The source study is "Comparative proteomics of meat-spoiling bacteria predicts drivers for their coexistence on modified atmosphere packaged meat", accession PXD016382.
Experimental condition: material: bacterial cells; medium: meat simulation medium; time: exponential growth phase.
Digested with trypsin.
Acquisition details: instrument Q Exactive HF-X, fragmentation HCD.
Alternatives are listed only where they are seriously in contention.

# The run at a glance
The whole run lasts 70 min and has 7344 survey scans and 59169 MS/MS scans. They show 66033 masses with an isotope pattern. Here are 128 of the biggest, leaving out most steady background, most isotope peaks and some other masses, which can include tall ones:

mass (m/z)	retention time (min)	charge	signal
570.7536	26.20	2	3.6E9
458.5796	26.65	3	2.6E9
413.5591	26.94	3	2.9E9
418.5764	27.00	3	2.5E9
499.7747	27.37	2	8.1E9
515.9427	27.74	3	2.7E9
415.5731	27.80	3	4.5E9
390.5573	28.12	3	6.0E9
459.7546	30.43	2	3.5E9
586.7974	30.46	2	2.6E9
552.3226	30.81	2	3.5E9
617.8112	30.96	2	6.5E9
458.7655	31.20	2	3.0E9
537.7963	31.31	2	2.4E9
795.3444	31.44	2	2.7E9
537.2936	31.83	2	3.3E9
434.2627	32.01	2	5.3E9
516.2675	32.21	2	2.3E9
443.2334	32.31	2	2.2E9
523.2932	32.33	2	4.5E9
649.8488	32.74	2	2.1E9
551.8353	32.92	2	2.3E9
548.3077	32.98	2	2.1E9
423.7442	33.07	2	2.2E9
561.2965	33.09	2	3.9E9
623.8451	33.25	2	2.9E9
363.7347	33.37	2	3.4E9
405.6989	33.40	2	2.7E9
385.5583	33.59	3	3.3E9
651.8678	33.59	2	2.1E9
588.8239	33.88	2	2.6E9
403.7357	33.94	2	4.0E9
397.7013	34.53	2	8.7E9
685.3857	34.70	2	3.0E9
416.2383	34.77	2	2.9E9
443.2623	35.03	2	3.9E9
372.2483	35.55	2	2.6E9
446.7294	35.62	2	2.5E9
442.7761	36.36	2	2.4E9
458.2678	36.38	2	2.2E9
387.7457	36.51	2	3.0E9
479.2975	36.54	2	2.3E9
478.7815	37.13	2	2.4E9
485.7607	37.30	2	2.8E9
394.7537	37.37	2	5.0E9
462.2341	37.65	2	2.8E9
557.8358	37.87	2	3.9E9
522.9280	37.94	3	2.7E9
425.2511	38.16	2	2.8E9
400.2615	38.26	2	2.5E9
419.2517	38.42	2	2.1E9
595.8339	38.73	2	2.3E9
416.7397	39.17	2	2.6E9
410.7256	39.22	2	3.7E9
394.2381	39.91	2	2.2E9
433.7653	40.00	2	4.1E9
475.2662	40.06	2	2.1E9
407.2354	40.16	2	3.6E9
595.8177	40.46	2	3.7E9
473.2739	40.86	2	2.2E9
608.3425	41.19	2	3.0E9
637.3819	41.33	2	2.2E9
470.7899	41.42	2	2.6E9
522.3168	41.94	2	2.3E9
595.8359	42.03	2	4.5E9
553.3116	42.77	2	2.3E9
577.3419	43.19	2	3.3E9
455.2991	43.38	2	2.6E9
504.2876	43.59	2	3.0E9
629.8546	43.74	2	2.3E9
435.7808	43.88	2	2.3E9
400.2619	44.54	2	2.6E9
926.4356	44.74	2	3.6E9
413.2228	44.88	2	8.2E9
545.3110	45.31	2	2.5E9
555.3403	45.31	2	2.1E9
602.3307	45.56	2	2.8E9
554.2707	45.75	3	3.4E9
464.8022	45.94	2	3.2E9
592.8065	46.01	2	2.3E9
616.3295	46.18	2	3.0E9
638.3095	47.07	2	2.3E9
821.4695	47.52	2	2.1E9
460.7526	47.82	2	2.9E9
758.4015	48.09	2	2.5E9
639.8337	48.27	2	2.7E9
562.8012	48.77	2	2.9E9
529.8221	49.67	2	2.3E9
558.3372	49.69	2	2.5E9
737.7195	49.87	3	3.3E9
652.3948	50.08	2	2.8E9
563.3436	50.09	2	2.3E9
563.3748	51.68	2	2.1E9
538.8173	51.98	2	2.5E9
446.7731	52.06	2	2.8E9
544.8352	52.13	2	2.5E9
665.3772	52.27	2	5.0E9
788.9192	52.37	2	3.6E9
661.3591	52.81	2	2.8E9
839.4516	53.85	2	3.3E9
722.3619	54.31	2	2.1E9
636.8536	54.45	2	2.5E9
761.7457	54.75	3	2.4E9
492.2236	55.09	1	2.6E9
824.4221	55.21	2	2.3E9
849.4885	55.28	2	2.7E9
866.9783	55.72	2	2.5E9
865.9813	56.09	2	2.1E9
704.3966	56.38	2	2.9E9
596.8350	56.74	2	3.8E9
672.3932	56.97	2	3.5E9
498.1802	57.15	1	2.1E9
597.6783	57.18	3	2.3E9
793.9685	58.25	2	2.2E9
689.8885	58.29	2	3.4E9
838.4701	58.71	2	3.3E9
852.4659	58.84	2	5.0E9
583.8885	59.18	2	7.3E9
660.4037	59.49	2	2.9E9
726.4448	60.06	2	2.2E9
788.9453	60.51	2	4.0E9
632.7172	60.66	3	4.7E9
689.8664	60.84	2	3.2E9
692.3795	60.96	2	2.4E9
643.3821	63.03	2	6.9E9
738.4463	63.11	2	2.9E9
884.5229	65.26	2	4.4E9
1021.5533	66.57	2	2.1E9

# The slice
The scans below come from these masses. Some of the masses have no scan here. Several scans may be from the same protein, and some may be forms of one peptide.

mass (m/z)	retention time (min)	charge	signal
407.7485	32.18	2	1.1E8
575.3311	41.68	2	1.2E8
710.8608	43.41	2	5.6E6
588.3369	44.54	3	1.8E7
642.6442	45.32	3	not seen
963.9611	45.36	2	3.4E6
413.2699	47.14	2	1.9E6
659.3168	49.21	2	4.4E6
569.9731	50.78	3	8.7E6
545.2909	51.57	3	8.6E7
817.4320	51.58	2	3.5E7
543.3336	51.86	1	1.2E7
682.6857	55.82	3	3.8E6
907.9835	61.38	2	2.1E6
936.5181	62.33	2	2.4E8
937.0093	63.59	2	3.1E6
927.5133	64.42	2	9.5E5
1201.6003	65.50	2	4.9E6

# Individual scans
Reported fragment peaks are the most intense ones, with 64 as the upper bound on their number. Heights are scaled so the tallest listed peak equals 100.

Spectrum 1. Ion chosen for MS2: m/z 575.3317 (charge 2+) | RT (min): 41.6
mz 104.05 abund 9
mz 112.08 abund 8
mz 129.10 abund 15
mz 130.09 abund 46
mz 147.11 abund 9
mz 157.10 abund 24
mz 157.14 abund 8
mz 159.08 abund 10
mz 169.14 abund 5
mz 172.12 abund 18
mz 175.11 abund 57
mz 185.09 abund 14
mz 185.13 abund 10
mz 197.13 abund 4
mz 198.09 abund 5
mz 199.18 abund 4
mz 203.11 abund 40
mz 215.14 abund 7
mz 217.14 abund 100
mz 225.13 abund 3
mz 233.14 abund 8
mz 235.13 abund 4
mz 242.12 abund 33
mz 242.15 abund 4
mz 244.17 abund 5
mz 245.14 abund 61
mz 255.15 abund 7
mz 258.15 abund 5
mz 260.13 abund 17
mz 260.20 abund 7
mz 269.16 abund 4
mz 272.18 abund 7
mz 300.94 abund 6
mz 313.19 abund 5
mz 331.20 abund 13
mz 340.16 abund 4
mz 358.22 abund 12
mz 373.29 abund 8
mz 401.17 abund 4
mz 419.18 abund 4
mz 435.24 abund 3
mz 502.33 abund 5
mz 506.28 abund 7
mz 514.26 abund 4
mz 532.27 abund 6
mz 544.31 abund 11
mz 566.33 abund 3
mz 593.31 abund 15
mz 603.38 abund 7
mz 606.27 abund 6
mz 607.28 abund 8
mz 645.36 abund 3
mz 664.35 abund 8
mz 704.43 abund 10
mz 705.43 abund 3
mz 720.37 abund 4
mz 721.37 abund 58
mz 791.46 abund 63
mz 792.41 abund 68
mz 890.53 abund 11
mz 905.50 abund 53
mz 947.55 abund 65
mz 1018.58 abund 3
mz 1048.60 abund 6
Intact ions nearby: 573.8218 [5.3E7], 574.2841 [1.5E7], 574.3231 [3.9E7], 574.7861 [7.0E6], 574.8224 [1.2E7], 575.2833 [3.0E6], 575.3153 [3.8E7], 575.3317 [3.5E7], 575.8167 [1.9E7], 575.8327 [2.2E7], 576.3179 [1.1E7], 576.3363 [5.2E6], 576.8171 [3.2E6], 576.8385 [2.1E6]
Explained peaks: 147.11 = y1, 260.20 = y2, 373.29 = y3, 502.33 = y4, 603.38 = y5, 704.43 = y6, 791.46 = y7, 890.53 = y8, 947.55 = y9, 1048.60 = y10, 203.11 = b2, 260.13 = b3, 129.10 = y1-H2O, 130.09 = y1-NH3, 185.09 = b2-H2O, 242.12 = b3-H2O, 175.11 = a2, 566.33 = precursor-H2O^2, 258.15 = int. TGV, 419.18 = int. STTE
Call: TTGVSTTELLK, probability 99%
Looks chimeric with: MIIAGASAYPR, 2+, precursor 575.32. Ions: 245.14 = b2, 272.18 = y2, 358.22 = b3, 435.24 = y3, 506.28 = y4, 593.31 = y5, 664.35 = y6, 721.37 = y7, 792.41 = y8, 905.50 = y9, 1018.58 = y10

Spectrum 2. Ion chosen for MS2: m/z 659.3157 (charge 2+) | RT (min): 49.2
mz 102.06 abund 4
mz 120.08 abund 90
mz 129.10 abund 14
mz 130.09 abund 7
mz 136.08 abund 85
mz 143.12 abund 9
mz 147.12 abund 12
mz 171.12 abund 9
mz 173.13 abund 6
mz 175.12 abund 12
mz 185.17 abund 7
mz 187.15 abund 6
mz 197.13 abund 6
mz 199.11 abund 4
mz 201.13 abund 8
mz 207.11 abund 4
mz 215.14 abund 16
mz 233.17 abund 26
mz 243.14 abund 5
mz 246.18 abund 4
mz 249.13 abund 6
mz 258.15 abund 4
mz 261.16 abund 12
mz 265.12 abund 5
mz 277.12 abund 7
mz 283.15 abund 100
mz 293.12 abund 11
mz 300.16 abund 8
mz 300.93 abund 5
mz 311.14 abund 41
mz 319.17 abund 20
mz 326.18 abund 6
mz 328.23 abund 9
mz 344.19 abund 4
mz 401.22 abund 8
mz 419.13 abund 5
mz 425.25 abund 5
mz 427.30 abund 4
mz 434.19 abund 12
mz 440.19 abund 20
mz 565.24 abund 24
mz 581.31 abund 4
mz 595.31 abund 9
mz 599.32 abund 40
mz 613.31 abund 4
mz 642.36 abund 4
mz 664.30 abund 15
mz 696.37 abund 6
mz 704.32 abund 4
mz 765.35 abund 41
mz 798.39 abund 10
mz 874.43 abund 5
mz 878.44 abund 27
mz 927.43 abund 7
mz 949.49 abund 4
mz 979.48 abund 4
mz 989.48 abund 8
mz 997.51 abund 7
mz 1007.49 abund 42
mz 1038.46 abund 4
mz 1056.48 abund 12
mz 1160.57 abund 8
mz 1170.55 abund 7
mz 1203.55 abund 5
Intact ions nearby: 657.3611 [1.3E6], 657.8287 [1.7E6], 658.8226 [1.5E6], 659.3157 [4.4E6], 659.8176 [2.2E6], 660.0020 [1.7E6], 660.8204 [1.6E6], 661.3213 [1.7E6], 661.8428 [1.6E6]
Explained peaks: 147.12 = y1, 319.17 = y3, 434.19 = y4, 565.24 = y5, 664.30 = y6, 765.35 = y7, 878.44 = y8, 1007.49 = y9, 1170.55 = y10, 311.14 = b2, 440.19 = b3, 1056.48 = b9, 129.10 = y1-H2O, 130.09 = y1-NH3, 989.48 = y9-H2O, 283.15 = a2, 173.13 = int. TV-CO, 187.15 = int. IT-CO, 197.13 = int. IT-H2O, 201.13 = int. TV, 215.14 = int. IT, 243.14 = int. EI, 265.12 = int. YE-CO, 293.12 = int. YE, 326.18 = int. EIT-H2O, 344.19 = int. EIT, 419.13 = int. MDGD, 102.06 = Imm-E, 120.08 = Imm-F, 136.08 = Imm-Y
Call: FYEITVMDGDK, probability 99%

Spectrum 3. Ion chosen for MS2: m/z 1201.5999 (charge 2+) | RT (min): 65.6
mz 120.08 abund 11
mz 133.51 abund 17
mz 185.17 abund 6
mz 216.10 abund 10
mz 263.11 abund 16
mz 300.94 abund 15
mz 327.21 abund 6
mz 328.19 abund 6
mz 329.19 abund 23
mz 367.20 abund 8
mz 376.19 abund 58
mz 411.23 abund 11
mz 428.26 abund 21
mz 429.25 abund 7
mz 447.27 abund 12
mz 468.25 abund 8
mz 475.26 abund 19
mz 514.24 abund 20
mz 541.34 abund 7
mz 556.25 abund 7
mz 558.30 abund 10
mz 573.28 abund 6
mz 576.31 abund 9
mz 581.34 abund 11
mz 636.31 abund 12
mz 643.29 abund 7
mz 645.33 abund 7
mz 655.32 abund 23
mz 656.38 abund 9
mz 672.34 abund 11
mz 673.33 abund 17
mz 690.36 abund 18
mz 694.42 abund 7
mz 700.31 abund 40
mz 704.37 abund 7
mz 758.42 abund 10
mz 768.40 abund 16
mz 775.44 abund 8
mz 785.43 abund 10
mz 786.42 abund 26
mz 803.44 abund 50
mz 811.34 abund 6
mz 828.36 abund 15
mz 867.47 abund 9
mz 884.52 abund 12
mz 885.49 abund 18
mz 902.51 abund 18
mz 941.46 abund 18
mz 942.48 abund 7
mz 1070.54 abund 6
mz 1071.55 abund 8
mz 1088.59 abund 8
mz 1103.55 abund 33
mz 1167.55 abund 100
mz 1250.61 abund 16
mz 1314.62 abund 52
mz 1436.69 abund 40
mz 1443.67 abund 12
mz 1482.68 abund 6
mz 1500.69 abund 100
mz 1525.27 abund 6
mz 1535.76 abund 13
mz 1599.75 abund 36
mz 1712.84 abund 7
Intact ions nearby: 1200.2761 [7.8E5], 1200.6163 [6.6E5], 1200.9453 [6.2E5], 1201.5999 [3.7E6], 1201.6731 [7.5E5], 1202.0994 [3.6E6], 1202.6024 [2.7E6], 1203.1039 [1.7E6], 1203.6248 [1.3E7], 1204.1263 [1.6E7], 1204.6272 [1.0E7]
Explained peaks: 367.20 = y3, 514.24 = y4, 643.29 = y5, 700.31 = y6, 828.36 = y7, 941.46 = y8, 1167.55 = y10, 1314.62 = y11, 1443.67 = y12, 1500.69 = y13, 1599.75 = y14, 1712.84 = y15, 263.11 = b2, 376.19 = b3, 475.26 = b4, 576.31 = b5, 690.36 = b6, 803.44 = b7, 902.51 = b8, 636.31 = y6-CH4SO, 811.34 = y7-NH3, 1103.55 = y10-CH4SO, 1250.61 = y11-CH4SO, 1436.69 = y13-CH4SO, 1482.68 = y13-H2O, 1535.76 = y14-CH4SO, 558.30 = b5-H2O, 672.34 = b6-H2O, 673.33 = b6-NH3, 785.43 = b7-H2O, 786.42 = b7-NH3, 885.49 = b8-NH3, 1071.55 = b10-NH3, 447.27 = a4, 775.44 = a7, 216.10 = int. TN, 327.21 = int. NLV, 328.19 = int. DLV, 329.19 = int. TNL, 428.26 = int. LVTN, 468.25 = int. PELQ, 120.08 = Imm-F
Call: FDLVTNLVGEFPELQGEM(+15.99)GYK, probability 99%

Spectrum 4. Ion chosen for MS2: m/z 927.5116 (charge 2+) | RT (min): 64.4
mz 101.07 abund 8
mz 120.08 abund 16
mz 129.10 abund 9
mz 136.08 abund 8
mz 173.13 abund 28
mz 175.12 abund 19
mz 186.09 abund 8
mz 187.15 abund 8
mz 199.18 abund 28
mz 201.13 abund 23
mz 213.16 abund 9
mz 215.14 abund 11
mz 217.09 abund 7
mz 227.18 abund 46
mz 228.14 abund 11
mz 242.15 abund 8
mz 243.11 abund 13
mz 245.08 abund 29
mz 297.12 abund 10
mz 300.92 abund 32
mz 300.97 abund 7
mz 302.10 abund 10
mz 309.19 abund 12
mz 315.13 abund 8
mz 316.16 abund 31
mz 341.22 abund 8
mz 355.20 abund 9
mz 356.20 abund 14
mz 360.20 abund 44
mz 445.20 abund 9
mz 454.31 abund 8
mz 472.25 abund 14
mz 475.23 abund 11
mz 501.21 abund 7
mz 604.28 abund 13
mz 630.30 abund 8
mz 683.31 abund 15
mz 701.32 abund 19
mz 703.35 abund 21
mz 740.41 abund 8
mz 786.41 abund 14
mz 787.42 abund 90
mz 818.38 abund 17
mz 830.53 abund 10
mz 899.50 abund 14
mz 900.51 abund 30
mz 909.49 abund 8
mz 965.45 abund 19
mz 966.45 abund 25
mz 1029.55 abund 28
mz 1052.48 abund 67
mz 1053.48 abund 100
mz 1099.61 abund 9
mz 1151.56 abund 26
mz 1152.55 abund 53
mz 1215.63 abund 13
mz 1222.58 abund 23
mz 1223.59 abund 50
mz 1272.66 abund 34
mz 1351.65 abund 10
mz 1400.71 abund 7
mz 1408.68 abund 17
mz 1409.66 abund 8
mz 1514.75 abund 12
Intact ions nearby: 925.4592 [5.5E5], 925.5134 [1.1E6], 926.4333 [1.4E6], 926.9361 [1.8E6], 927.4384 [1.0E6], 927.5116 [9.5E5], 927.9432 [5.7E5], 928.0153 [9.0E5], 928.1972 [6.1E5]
Explained peaks: 175.12 = y1, 787.42 = y7, 900.51 = y8, 1029.55 = y9, 1215.63 = y10, 1272.66 = y11, 1400.71 = y12, 1514.75 = y13, 227.18 = b2, 454.31 = b4, 199.18 = a2, 341.22 = int. LIN, 356.20 = int. INQ, 101.07 = Imm-Q, 120.08 = Imm-F
Call: ILINQGWELPFD(-18.01)GTIR, probability 45%; or ILINQGWELPFDGT(-18.01)IR, probability 40%

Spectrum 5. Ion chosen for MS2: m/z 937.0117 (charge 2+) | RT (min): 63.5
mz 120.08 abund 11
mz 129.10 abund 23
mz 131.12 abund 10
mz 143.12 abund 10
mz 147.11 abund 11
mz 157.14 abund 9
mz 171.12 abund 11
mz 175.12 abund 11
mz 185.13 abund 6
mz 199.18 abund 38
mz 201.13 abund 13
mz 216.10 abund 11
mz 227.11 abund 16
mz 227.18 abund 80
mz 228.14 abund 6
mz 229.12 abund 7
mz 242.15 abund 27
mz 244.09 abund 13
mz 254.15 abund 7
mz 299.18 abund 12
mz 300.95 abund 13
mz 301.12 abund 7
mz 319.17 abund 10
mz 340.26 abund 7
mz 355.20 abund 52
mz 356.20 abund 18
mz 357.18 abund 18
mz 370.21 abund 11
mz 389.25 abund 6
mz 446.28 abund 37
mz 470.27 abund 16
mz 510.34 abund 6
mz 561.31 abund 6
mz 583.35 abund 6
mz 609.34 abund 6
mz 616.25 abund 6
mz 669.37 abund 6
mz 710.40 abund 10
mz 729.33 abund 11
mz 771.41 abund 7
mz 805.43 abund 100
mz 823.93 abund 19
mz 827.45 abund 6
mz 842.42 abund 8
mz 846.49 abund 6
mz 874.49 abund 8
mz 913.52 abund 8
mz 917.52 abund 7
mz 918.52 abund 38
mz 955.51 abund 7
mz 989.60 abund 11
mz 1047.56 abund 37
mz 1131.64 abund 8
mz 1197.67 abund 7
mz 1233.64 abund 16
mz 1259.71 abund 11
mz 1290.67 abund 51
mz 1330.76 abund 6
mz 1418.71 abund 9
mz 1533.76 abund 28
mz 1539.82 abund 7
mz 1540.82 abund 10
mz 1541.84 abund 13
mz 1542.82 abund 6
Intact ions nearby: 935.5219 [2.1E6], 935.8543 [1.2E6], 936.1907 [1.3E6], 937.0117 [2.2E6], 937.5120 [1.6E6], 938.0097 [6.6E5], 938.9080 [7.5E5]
Explained peaks: 175.12 = y1, 446.28 = y4, 561.31 = y5, 805.43 = y7, 918.52 = y8, 1047.56 = y9, 1233.64 = y10, 1290.67 = y11, 1418.71 = y12, 1533.76 = y13, 823.93 = y14^2, 227.18 = b2, 340.26 = b3, 583.35 = b5, 955.51 = b8, 199.18 = a2, 201.13 = int. IN(+0.98)-CO, 216.10 = int. N(+0.98)Q-CO, 229.12 = int. IN(+0.98), 244.09 = int. N(+0.98)Q, 301.12 = int. N(+0.98)QG, 357.18 = int. IN(+0.98)Q, 470.27 = int. LIN(+0.98)Q, 120.08 = Imm-F
Call: ILIN(+0.98)QGWELPFDGTIR, probability 98%

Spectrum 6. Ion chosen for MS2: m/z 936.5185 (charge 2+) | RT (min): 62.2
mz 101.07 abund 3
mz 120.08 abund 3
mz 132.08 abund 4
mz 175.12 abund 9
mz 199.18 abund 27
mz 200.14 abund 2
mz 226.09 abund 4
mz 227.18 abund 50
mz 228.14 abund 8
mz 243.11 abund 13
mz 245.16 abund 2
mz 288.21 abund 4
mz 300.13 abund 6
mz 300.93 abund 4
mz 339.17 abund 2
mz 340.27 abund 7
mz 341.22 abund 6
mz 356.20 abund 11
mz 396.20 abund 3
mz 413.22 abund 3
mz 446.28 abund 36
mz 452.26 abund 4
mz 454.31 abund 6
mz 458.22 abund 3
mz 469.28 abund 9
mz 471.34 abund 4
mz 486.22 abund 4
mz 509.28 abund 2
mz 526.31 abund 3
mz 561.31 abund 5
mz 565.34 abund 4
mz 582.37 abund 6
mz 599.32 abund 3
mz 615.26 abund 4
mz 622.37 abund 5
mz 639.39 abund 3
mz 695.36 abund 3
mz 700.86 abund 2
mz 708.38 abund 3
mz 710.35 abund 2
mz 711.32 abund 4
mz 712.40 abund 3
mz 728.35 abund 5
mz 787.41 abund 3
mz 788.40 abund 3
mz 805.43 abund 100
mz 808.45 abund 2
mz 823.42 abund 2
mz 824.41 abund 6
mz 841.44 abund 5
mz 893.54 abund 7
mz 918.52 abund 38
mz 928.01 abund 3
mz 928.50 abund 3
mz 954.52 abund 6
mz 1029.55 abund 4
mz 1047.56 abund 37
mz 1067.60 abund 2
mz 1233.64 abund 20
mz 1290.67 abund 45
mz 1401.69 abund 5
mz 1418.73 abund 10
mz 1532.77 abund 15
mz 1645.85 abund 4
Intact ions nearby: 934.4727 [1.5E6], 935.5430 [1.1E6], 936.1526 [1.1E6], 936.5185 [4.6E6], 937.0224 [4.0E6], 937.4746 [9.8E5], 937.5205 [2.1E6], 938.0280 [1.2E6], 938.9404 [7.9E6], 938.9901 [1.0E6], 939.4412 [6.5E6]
Compared with scan 5, this peptide measures about 0.99 Da lighter. Recurring here: scan 5's y4, y5, y7, y8, y9, y10, y11 and y12. Moved by the same mass, divided by the ion's charge: scan 5's b5 to 582.37, b8 to 954.52, y13 to 1532.77, y14^2 to 823.42.
Explained peaks: 175.12 = y1, 288.21 = y2, 446.28 = y4, 561.31 = y5, 708.38 = y6, 805.43 = y7, 918.52 = y8, 1047.56 = y9, 1233.64 = y10, 1290.67 = y11, 1418.73 = y12, 1532.77 = y13, 1645.85 = y14, 823.42 = y14^2, 227.18 = b2, 340.27 = b3, 454.31 = b4, 582.37 = b5, 639.39 = b6, 954.52 = b8, 1067.60 = b9, 788.40 = y7-NH3, 1029.55 = y9-H2O, 1401.69 = y12-NH3, 700.86 = y12-H2O^2, 565.34 = b5-NH3, 622.37 = b6-NH3, 808.45 = b7-NH3, 199.18 = a2, 928.01 = precursor-NH3^2, 200.14 = int. IN-CO, 228.14 = int. IN, 243.11 = int. NQ, 300.13 = int. NQG, 341.22 = int. LIN, 356.20 = int. INQ, 413.22 = int. INQG, 469.28 = int. LINQ, 486.22 = int. NQGW, 101.07 = Imm-Q, 120.08 = Imm-F
Call: ILINQGWELPFDGTIR, probability 99%

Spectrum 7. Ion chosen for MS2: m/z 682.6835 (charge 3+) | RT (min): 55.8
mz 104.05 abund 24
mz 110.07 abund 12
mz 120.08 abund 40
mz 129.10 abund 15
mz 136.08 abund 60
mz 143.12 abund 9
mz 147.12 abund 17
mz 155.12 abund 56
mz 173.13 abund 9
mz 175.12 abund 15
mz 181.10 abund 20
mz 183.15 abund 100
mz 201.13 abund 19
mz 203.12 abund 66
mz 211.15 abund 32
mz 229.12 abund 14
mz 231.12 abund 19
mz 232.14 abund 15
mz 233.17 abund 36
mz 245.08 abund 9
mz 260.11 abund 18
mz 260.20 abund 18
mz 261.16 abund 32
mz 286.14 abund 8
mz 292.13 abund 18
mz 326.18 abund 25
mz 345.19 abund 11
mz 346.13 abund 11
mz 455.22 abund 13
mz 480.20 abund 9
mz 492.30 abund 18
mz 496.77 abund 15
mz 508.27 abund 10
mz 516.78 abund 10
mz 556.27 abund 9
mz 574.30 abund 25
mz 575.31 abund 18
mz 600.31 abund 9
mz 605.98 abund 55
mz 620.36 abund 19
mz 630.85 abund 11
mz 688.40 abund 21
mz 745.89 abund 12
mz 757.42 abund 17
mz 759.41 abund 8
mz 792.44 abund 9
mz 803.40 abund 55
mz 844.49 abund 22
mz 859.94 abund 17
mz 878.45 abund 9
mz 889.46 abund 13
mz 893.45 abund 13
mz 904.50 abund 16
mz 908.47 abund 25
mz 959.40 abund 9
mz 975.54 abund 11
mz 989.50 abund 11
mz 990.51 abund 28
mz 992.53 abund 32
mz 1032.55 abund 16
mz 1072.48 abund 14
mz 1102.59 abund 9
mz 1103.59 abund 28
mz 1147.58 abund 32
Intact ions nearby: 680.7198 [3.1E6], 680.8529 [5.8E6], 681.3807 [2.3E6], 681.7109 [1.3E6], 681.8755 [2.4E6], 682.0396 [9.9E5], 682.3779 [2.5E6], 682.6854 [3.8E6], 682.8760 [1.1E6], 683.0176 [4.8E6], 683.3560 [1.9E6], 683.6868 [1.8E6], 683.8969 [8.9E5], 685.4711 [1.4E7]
Explained peaks: 175.12 = y1, 232.14 = y2, 492.30 = y4, 620.36 = y5, 757.42 = y6, 904.50 = y7, 1032.55 = y8, 516.78 = y8^2, 1147.58 = y9, 574.30 = y9^2, 745.89 = y12^2, 803.40 = y13^2, 859.94 = y14^2, 908.47 = y15^2, 605.98 = y15^3, 231.12 = b2, 508.27 = y8-NH3^2, 203.12 = a2, 326.18 = int. PID, 346.13 = int. DET, 455.22 = int. PIDE, 556.27 = int. PIDET, 104.05 = Imm-M, 110.07 = Imm-H, 120.08 = Imm-F
Call: VMPIDETLN(+0.98)QFHQFLGR, probability 99%

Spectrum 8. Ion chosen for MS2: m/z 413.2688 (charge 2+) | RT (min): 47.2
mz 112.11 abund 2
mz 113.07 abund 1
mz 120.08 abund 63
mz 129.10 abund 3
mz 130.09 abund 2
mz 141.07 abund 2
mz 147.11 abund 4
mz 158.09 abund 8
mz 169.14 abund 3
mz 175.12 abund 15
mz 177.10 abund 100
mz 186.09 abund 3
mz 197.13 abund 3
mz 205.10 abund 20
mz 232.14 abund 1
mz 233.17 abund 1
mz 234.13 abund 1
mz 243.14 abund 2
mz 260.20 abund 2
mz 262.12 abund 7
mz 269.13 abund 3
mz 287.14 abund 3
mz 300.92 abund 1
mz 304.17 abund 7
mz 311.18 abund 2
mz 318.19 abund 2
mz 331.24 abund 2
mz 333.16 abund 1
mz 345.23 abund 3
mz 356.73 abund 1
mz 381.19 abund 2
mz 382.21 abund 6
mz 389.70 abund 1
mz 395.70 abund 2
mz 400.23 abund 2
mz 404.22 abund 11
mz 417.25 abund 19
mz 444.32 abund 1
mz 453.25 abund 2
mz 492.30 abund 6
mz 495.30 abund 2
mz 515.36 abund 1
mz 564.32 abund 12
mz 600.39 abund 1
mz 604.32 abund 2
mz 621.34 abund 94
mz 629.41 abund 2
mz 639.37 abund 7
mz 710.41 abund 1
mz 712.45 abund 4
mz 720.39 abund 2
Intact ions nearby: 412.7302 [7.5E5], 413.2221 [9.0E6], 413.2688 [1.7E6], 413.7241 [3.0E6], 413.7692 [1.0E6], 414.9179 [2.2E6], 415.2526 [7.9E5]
Explained peaks: 147.11 = y1, 260.20 = y2, 444.32 = y4, 269.13 = b3, 382.21 = b4, 453.25 = b5, 129.10 = y1-H2O, 130.09 = y1-NH3
Call: GNPLALIK, probability 90%
Looks chimeric with: NAFFLGR, 2+, precursor 412.73. Ions: 175.12 = y1, 186.09 = b2, 232.14 = y2, 333.16 = b3, 345.23 = y3, 492.30 = y4, 639.37 = y5, 710.41 = y6

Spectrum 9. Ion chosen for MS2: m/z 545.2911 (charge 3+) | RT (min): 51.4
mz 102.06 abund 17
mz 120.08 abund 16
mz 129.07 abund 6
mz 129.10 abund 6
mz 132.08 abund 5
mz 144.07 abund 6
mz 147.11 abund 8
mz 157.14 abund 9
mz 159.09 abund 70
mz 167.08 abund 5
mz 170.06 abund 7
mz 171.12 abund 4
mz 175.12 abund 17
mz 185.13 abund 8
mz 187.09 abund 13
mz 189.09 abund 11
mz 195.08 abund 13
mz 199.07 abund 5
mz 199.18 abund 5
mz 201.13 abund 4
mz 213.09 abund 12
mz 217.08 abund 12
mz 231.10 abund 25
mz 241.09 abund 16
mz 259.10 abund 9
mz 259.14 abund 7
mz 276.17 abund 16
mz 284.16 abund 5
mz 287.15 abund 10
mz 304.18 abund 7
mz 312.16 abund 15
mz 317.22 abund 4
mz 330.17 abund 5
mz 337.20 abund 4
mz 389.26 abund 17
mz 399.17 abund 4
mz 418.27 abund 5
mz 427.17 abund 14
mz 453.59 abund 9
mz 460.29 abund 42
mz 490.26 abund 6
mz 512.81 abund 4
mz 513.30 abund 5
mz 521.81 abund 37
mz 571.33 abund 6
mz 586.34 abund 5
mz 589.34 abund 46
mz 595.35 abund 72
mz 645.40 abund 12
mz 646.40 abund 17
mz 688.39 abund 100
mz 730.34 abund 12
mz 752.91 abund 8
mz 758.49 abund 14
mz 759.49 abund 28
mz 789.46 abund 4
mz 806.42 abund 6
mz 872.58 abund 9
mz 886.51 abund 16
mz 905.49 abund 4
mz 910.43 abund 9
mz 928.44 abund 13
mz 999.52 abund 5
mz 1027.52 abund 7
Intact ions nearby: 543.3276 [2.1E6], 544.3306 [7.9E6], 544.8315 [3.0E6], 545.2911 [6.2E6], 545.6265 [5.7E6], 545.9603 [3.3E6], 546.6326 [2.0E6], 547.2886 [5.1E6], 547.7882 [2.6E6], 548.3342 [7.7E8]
Explained peaks: 175.12 = y1, 276.17 = y2, 389.26 = y3, 460.29 = y4, 589.34 = y5, 789.46 = y7, 886.51 = y8, 521.81 = y9^2, 595.35 = y10^2, 688.39 = y11^2, 752.91 = y12^2, 259.10 = b2, 259.14 = y2-NH3, 571.33 = y5-H2O, 512.81 = y9-H2O^2, 513.30 = y9-NH3^2, 586.34 = y10-H2O^2, 241.09 = b2-H2O, 427.17 = b3-H2O, 730.34 = b5-H2O, 928.44 = b7-H2O, 1027.52 = b8-H2O, 102.06 = a1, 231.10 = a2, 157.14 = int. AL-CO, 185.13 = int. AL, 201.13 = int. TV, 304.18 = int. FR, 490.26 = int. WFR, 120.08 = Imm-F, 159.09 = Imm-W
Call: EEWFRPTVEALTR, probability 99%
Looks chimeric with: DTILNITAVK, 2+, precursor 544.33. Ions: 147.11 = y1, 217.08 = b2, 317.22 = y3, 330.17 = b3, 418.27 = y4, 645.40 = y6, 758.49 = y7

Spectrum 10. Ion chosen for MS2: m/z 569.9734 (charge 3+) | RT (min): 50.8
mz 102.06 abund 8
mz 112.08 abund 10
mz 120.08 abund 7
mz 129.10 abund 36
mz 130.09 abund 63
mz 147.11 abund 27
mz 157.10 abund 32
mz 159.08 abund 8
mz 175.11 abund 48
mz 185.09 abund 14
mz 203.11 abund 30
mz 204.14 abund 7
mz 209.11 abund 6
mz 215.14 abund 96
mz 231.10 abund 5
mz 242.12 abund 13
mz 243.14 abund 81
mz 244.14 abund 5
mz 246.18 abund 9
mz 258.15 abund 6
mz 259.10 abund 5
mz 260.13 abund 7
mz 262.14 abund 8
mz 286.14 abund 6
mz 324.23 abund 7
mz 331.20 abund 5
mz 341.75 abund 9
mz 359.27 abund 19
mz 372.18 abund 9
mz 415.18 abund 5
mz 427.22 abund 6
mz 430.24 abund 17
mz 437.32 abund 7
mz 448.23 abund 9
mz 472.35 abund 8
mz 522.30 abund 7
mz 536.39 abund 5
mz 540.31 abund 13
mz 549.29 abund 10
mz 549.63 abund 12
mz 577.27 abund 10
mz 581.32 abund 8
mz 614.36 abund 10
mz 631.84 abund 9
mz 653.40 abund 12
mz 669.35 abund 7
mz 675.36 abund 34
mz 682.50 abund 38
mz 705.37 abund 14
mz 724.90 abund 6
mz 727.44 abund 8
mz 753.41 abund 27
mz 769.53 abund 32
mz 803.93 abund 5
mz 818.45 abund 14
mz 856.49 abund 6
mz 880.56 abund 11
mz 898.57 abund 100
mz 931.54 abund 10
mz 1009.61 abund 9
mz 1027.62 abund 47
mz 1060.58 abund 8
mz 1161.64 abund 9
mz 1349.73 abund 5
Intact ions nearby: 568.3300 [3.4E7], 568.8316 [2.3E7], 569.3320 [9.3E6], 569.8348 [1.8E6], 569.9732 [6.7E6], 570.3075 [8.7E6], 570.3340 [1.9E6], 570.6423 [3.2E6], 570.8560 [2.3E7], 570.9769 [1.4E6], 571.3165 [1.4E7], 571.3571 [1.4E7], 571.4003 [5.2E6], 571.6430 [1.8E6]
Against scan 1, the neutral mass is about 558.25 Da heavier. The peaks in common include that scan's b2, b3 and y1. Shifted by that mass: scan 1's y2 to 818.45 (y6 here), y3 to 931.54 (y7 here), y4 to 1060.58 (y8 here), y5 to 1161.64 (y9 here).
Explained peaks: 147.11 = y1, 262.14 = y2, 448.23 = y3, 577.27 = y4, 705.37 = y5, 818.45 = y6, 931.54 = y7, 1060.58 = y8, 1161.64 = y9, 581.32 = y9^2, 631.84 = y10^2, 675.36 = y11^2, 724.90 = y12^2, 753.41 = y13^2, 803.93 = y14^2, 203.11 = b2, 260.13 = b3, 129.10 = y1-H2O, 130.09 = y1-NH3, 244.14 = y2-H2O, 185.09 = b2-H2O, 242.12 = b3-H2O, 175.11 = a2, 258.15 = int. TGV, 102.06 = Imm-E
Call: TTGVSTTELLKEWDK, probability 99%
Looks chimeric with: IEESPLIIVK, 2+, precursor 570.86. Ions: 243.14 = b2, 246.18 = y2, 359.27 = y3, 372.18 = b3, 472.35 = y4, 669.35 = b6, 682.50 = y6, 769.53 = y7, 898.57 = y8, 1027.62 = y9

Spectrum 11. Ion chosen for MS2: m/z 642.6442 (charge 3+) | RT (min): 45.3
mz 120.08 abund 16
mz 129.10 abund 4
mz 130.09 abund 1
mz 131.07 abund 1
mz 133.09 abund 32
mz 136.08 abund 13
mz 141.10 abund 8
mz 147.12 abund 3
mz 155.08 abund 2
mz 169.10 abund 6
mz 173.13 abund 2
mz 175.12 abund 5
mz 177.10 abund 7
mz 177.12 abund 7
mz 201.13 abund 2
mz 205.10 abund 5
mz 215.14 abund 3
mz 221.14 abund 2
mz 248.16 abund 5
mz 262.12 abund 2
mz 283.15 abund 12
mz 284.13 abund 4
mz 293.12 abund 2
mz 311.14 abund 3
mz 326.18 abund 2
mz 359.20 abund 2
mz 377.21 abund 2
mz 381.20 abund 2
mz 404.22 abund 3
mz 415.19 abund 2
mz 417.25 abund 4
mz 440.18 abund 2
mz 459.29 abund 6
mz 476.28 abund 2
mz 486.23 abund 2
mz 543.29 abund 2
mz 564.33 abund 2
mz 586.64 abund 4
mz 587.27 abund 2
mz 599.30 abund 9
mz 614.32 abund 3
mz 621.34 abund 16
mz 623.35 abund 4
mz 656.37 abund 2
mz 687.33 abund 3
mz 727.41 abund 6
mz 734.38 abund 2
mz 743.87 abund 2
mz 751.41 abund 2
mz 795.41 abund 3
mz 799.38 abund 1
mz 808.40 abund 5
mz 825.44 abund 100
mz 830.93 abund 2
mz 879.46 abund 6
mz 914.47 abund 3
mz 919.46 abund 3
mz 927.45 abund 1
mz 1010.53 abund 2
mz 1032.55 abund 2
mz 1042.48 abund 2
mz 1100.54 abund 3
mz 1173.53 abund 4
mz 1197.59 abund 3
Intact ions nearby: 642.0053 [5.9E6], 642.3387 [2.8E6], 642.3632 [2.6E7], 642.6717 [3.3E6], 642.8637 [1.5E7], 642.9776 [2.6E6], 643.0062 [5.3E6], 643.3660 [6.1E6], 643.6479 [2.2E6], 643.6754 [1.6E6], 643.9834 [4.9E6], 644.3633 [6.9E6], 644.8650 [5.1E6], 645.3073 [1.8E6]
Relative to scan 2, the neutral mass is about 608.29 Da heavier. Shared peaks include that scan's b2, b3 and y1. Shifted by that mass: scan 2's y3 to 927.45 (y8 here), y4 to 1042.48 (y9 here), y5 to 1173.53 (y10 here).
Explained peaks: 147.12 = y1, 927.45 = y8, 1042.48 = y9, 1173.53 = y10, 687.33 = y12^2, 743.87 = y13^2, 808.40 = y14^2, 311.14 = b2, 440.18 = b3, 129.10 = y1-H2O, 130.09 = y1-NH3, 799.38 = y14-H2O^2, 283.15 = a2, 120.08 = Imm-F, 136.08 = Imm-Y
Call: FYEITVMDGDKESTYK, probability 90%
Looks chimeric with: IKADDLAPGEYQFVETK, 3+, precursor 642.01. Ions: 248.16 = y2, 377.21 = y3, 476.28 = y4, 543.29 = b5, 623.35 = y5, 656.37 = b6, 727.41 = b7, 751.41 = y6, 914.47 = y7, 1010.53 = b10, 1100.54 = y9, 1197.59 = y10

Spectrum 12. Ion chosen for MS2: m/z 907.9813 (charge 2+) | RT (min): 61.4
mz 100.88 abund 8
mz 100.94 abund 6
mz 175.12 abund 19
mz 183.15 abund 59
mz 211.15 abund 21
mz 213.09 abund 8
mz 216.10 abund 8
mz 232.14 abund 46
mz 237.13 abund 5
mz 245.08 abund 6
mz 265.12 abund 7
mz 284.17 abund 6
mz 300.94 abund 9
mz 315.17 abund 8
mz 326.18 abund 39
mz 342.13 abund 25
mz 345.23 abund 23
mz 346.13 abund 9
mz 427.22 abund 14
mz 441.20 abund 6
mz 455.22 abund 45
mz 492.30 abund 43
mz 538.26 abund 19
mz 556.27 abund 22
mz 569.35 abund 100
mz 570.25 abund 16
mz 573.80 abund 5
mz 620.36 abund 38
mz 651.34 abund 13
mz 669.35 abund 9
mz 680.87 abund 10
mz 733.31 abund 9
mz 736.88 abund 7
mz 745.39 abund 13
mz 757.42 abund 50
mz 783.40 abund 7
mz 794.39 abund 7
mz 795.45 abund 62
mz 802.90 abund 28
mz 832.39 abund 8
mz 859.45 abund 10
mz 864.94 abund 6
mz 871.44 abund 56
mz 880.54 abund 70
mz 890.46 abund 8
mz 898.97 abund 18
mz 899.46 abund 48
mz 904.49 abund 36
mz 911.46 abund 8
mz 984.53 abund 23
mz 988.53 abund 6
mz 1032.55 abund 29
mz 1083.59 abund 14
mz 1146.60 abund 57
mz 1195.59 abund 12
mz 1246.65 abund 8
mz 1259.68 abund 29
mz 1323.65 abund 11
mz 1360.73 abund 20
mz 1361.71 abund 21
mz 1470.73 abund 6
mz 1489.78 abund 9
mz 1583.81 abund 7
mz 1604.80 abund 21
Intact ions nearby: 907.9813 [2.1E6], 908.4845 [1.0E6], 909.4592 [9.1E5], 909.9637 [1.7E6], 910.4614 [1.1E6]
Relative to scan 7, the neutral mass is about 231.08 Da lighter. The peaks in common include that scan's y1, y2, y4, y5, y6, y7 and y8.
Explained peaks: 175.12 = y1, 232.14 = y2, 345.23 = y3, 492.30 = y4, 620.36 = y5, 757.42 = y6, 904.49 = y7, 1032.55 = y8, 1146.60 = y9, 573.80 = y9^2, 1259.68 = y10, 1360.73 = y11, 680.87 = y11^2, 1489.78 = y12, 745.39 = y12^2, 1604.80 = y13, 802.90 = y13^2, 859.45 = y14^2, 211.15 = b2, 326.18 = b3, 455.22 = b4, 556.27 = b5, 669.35 = b6, 783.40 = b7, 911.46 = b8, 1195.59 = b10, 1323.65 = b11, 1470.73 = b12, 1583.81 = b13, 736.88 = y12-NH3^2, 794.39 = y13-NH3^2, 538.26 = b5-H2O, 651.34 = b6-H2O, 183.15 = a2, 427.22 = a4, 898.97 = precursor-H2O^2, 899.46 = precursor-NH3^2, 245.08 = int. DE, 346.13 = int. DET
Call: PIDETLNQFHQFLGR, probability 99%

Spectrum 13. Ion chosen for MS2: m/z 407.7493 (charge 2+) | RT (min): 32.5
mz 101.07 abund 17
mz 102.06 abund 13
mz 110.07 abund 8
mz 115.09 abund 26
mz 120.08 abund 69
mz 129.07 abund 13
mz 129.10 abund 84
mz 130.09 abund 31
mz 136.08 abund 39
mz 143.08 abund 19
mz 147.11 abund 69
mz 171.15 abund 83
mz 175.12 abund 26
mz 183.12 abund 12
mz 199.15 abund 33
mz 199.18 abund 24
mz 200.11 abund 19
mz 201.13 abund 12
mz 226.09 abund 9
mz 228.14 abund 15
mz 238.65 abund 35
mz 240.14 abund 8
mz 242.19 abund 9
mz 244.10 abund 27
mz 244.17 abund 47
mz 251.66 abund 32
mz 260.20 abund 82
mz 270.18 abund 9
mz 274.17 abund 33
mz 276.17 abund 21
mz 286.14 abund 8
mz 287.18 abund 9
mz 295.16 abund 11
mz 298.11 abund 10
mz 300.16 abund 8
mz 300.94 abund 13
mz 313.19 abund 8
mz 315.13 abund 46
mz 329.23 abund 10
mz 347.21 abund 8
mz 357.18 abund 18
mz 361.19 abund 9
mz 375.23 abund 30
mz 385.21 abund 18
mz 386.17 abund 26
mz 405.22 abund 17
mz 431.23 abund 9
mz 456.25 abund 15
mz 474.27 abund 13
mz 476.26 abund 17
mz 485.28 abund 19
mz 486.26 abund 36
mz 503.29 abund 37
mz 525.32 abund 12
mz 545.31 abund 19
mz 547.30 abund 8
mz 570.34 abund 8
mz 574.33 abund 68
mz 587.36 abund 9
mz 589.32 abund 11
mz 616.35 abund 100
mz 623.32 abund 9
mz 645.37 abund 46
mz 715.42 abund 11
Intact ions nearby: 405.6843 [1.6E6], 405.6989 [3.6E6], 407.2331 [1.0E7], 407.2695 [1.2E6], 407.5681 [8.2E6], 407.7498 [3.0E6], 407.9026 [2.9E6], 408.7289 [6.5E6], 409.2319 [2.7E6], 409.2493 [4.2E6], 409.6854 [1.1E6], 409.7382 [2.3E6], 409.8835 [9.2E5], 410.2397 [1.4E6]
Explained peaks: 175.12 = y1, 361.19 = y3, 474.27 = y4, 545.31 = y5, 616.35 = y6, 715.42 = y7, 199.15 = b2, 270.18 = b3, 171.15 = a2, 242.19 = a3, 300.16 = int. LAD
Call: VVAALADR, probability 99%

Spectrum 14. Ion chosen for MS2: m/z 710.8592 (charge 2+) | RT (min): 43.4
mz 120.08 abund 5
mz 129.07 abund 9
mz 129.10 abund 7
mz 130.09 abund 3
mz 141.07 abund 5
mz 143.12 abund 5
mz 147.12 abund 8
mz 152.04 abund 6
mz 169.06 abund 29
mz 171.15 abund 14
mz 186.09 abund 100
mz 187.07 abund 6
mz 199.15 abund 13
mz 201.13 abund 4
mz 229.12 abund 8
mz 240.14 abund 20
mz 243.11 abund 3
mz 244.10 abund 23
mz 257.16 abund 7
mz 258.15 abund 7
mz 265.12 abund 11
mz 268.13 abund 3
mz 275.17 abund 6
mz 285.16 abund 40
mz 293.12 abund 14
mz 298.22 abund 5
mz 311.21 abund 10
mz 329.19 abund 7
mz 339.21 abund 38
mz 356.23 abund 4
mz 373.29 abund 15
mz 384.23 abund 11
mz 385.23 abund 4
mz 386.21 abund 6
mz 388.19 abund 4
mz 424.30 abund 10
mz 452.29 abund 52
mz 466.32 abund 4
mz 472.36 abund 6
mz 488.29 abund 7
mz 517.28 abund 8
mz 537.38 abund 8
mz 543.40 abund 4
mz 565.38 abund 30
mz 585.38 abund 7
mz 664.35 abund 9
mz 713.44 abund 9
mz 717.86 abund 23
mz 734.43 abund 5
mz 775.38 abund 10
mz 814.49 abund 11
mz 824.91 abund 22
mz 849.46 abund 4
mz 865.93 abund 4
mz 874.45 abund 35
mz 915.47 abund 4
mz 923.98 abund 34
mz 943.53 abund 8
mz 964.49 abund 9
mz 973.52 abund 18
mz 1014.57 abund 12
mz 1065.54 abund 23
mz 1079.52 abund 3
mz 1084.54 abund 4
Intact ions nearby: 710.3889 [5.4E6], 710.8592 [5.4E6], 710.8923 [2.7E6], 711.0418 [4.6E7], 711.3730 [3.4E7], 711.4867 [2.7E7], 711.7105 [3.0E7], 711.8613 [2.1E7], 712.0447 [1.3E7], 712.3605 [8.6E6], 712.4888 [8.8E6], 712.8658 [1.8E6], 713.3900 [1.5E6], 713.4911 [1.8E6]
Explained peaks: -
Call: none found

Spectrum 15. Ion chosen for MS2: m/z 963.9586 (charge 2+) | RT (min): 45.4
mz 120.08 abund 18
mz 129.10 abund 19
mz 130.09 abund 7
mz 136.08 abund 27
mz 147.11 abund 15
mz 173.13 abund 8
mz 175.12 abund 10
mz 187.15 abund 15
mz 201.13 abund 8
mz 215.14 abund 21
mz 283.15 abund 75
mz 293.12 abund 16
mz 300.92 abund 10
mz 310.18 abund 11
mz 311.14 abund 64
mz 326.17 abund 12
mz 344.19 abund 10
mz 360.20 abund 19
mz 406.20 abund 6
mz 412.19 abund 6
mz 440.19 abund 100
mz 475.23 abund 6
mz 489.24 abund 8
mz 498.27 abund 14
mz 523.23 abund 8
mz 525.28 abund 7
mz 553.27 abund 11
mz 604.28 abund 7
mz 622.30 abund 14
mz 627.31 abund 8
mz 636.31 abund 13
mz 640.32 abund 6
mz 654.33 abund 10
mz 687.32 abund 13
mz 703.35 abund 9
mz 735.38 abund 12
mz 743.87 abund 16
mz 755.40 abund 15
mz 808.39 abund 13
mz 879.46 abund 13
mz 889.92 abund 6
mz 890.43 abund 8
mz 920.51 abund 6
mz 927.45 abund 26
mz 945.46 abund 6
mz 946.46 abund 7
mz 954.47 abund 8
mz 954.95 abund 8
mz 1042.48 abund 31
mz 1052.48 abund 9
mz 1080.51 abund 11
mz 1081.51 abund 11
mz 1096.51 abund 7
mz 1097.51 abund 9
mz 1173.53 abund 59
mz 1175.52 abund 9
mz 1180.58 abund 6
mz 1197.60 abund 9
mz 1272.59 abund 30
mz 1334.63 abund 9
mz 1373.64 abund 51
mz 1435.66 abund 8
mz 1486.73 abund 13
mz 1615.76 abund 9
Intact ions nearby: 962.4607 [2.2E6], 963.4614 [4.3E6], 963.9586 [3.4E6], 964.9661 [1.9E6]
Explained peaks: 147.11 = y1, 310.18 = y2, 498.27 = y4, 627.31 = y5, 755.40 = y6, 927.45 = y8, 1042.48 = y9, 1173.53 = y10, 1272.59 = y11, 1373.64 = y12, 687.32 = y12^2, 1486.73 = y13, 743.87 = y13^2, 1615.76 = y14, 808.39 = y14^2, 889.92 = y15^2, 311.14 = b2, 440.19 = b3, 553.27 = b4, 129.10 = y1-H2O, 130.09 = y1-NH3, 636.31 = b5-H2O, 735.38 = b6-H2O, 283.15 = a2, 412.19 = a3, 525.28 = a4, 954.95 = precursor-NH3^2, 173.13 = int. TV-CO, 187.15 = int. IT-CO, 201.13 = int. TV, 215.14 = int. IT, 293.12 = int. YE, 326.17 = int. EIT-H2O, 344.19 = int. EIT, 406.20 = int. YEI, 120.08 = Imm-F, 136.08 = Imm-Y, 890.43 = y15^2 13C
Call: FYEITVMDGDKESTYK isolated at M+1, probability 99%

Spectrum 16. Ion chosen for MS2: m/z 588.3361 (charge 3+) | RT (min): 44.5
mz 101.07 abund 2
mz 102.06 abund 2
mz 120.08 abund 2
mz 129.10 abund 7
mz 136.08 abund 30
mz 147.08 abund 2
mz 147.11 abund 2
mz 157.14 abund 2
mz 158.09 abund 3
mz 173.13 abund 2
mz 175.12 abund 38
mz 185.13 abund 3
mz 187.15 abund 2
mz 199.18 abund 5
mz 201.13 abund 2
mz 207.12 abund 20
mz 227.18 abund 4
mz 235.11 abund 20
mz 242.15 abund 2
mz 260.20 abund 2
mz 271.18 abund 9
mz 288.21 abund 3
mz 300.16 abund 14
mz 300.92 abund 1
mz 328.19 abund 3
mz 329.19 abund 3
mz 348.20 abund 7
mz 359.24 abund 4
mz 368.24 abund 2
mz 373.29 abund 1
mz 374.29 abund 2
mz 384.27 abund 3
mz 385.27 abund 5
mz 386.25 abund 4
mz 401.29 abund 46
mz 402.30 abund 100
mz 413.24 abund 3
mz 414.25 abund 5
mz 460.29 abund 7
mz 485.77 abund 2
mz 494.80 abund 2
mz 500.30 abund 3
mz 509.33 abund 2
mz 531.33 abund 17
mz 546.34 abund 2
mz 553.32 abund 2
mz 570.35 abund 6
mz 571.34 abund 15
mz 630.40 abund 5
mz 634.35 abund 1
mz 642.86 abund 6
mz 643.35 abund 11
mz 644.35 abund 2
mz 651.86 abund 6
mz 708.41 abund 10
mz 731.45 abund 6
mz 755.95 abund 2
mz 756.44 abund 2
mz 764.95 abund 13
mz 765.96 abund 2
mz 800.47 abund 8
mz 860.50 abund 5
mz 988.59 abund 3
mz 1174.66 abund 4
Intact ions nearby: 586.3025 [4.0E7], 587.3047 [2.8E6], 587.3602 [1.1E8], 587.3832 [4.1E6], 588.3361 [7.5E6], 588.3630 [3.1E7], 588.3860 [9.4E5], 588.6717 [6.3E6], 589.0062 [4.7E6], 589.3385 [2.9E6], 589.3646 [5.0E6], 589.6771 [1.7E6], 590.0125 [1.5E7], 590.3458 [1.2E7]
Explained peaks: 175.12 = y1, 288.21 = y2, 359.24 = y3, 460.29 = y4, 531.33 = y5, 630.40 = y6, 731.45 = y7, 860.50 = y8, 988.59 = y9, 494.80 = y9^2, 1174.66 = y11, 651.86 = y12^2, 708.41 = y13^2, 764.95 = y14^2, 800.47 = y15^2, 235.11 = b2, 348.20 = b3, 158.09 = y1-NH3, 271.18 = y2-NH3, 642.86 = y12-H2O^2, 755.95 = y14-H2O^2, 756.44 = y14-NH3^2, 571.34 = b5-H2O, 643.35 = b12-H2O^2, 207.12 = a2, 157.14 = int. AL-CO, 173.13 = int. TV-CO, 185.13 = int. AL, 199.18 = int. LL-CO, 201.13 = int. TV, 227.18 = int. LL, 242.15 = int. LQ, 101.07 = Imm-Q, 102.06 = Imm-E, 136.08 = Imm-Y
Call: YALLQGEKETVATAIR, probability 99%

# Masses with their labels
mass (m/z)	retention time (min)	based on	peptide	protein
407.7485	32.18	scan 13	VVAALADR	glyS
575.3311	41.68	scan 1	TTGVSTTELLK	glyS
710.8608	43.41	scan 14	unlabelled	-
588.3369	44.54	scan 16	YALLQGEKETVATAIR	glyS
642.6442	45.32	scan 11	FYEITVMDGDKESTYK	PepSY domain-containing protein (A0A1D2KME8)
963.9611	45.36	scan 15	FYEITVMDGDKESTYK isolated at M+1	PepSY domain-containing protein (A0A1D2KME8)
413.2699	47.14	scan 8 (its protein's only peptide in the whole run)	GNPLALIK	DUF4365 domain-containing protein (A0ABS7V4Y1) (rests on one peptide)
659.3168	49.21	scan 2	FYEITVMDGDK	PepSY domain-containing protein (A0A1D2KME8)
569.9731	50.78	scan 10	TTGVSTTELLKEWDK	glyS
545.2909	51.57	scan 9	EEWFRPTVEALTR	glyS
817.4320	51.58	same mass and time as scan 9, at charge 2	EEWFRPTVEALTR	glyS
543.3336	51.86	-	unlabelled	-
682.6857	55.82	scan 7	VMPIDETLN(+0.98)QFHQFLGR	glyS
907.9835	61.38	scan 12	PIDETLNQFHQFLGR	glyS
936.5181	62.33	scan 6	ILINQGWELPFDGTIR	glyS
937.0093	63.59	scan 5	ILIN(+0.98)QGWELPFDGTIR	glyS
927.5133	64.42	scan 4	ILINQGWELPFD(-18.01)GTIR (site uncertain)	glyS
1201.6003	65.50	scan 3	FDLVTNLVGEFPELQGEM(+15.99)GYK	glyS

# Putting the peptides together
- Scans 1, 3, 4, 5, 6, 7, 9, 10, 12, 13 and 16: 9 peptides of Glycine--tRNA ligase beta subunit (glyS, A0A1D2LCX4). These scans cover residues 121-135, 367-374, 394-430, 489-504, 517-533 and 576-588 of its 688 residues.
- Scans 2, 11 and 15: 2 peptides of PepSY domain-containing protein (CNY62_04515, A0A1D2KME8). These scans cover residues 169-184 of its 198 residues.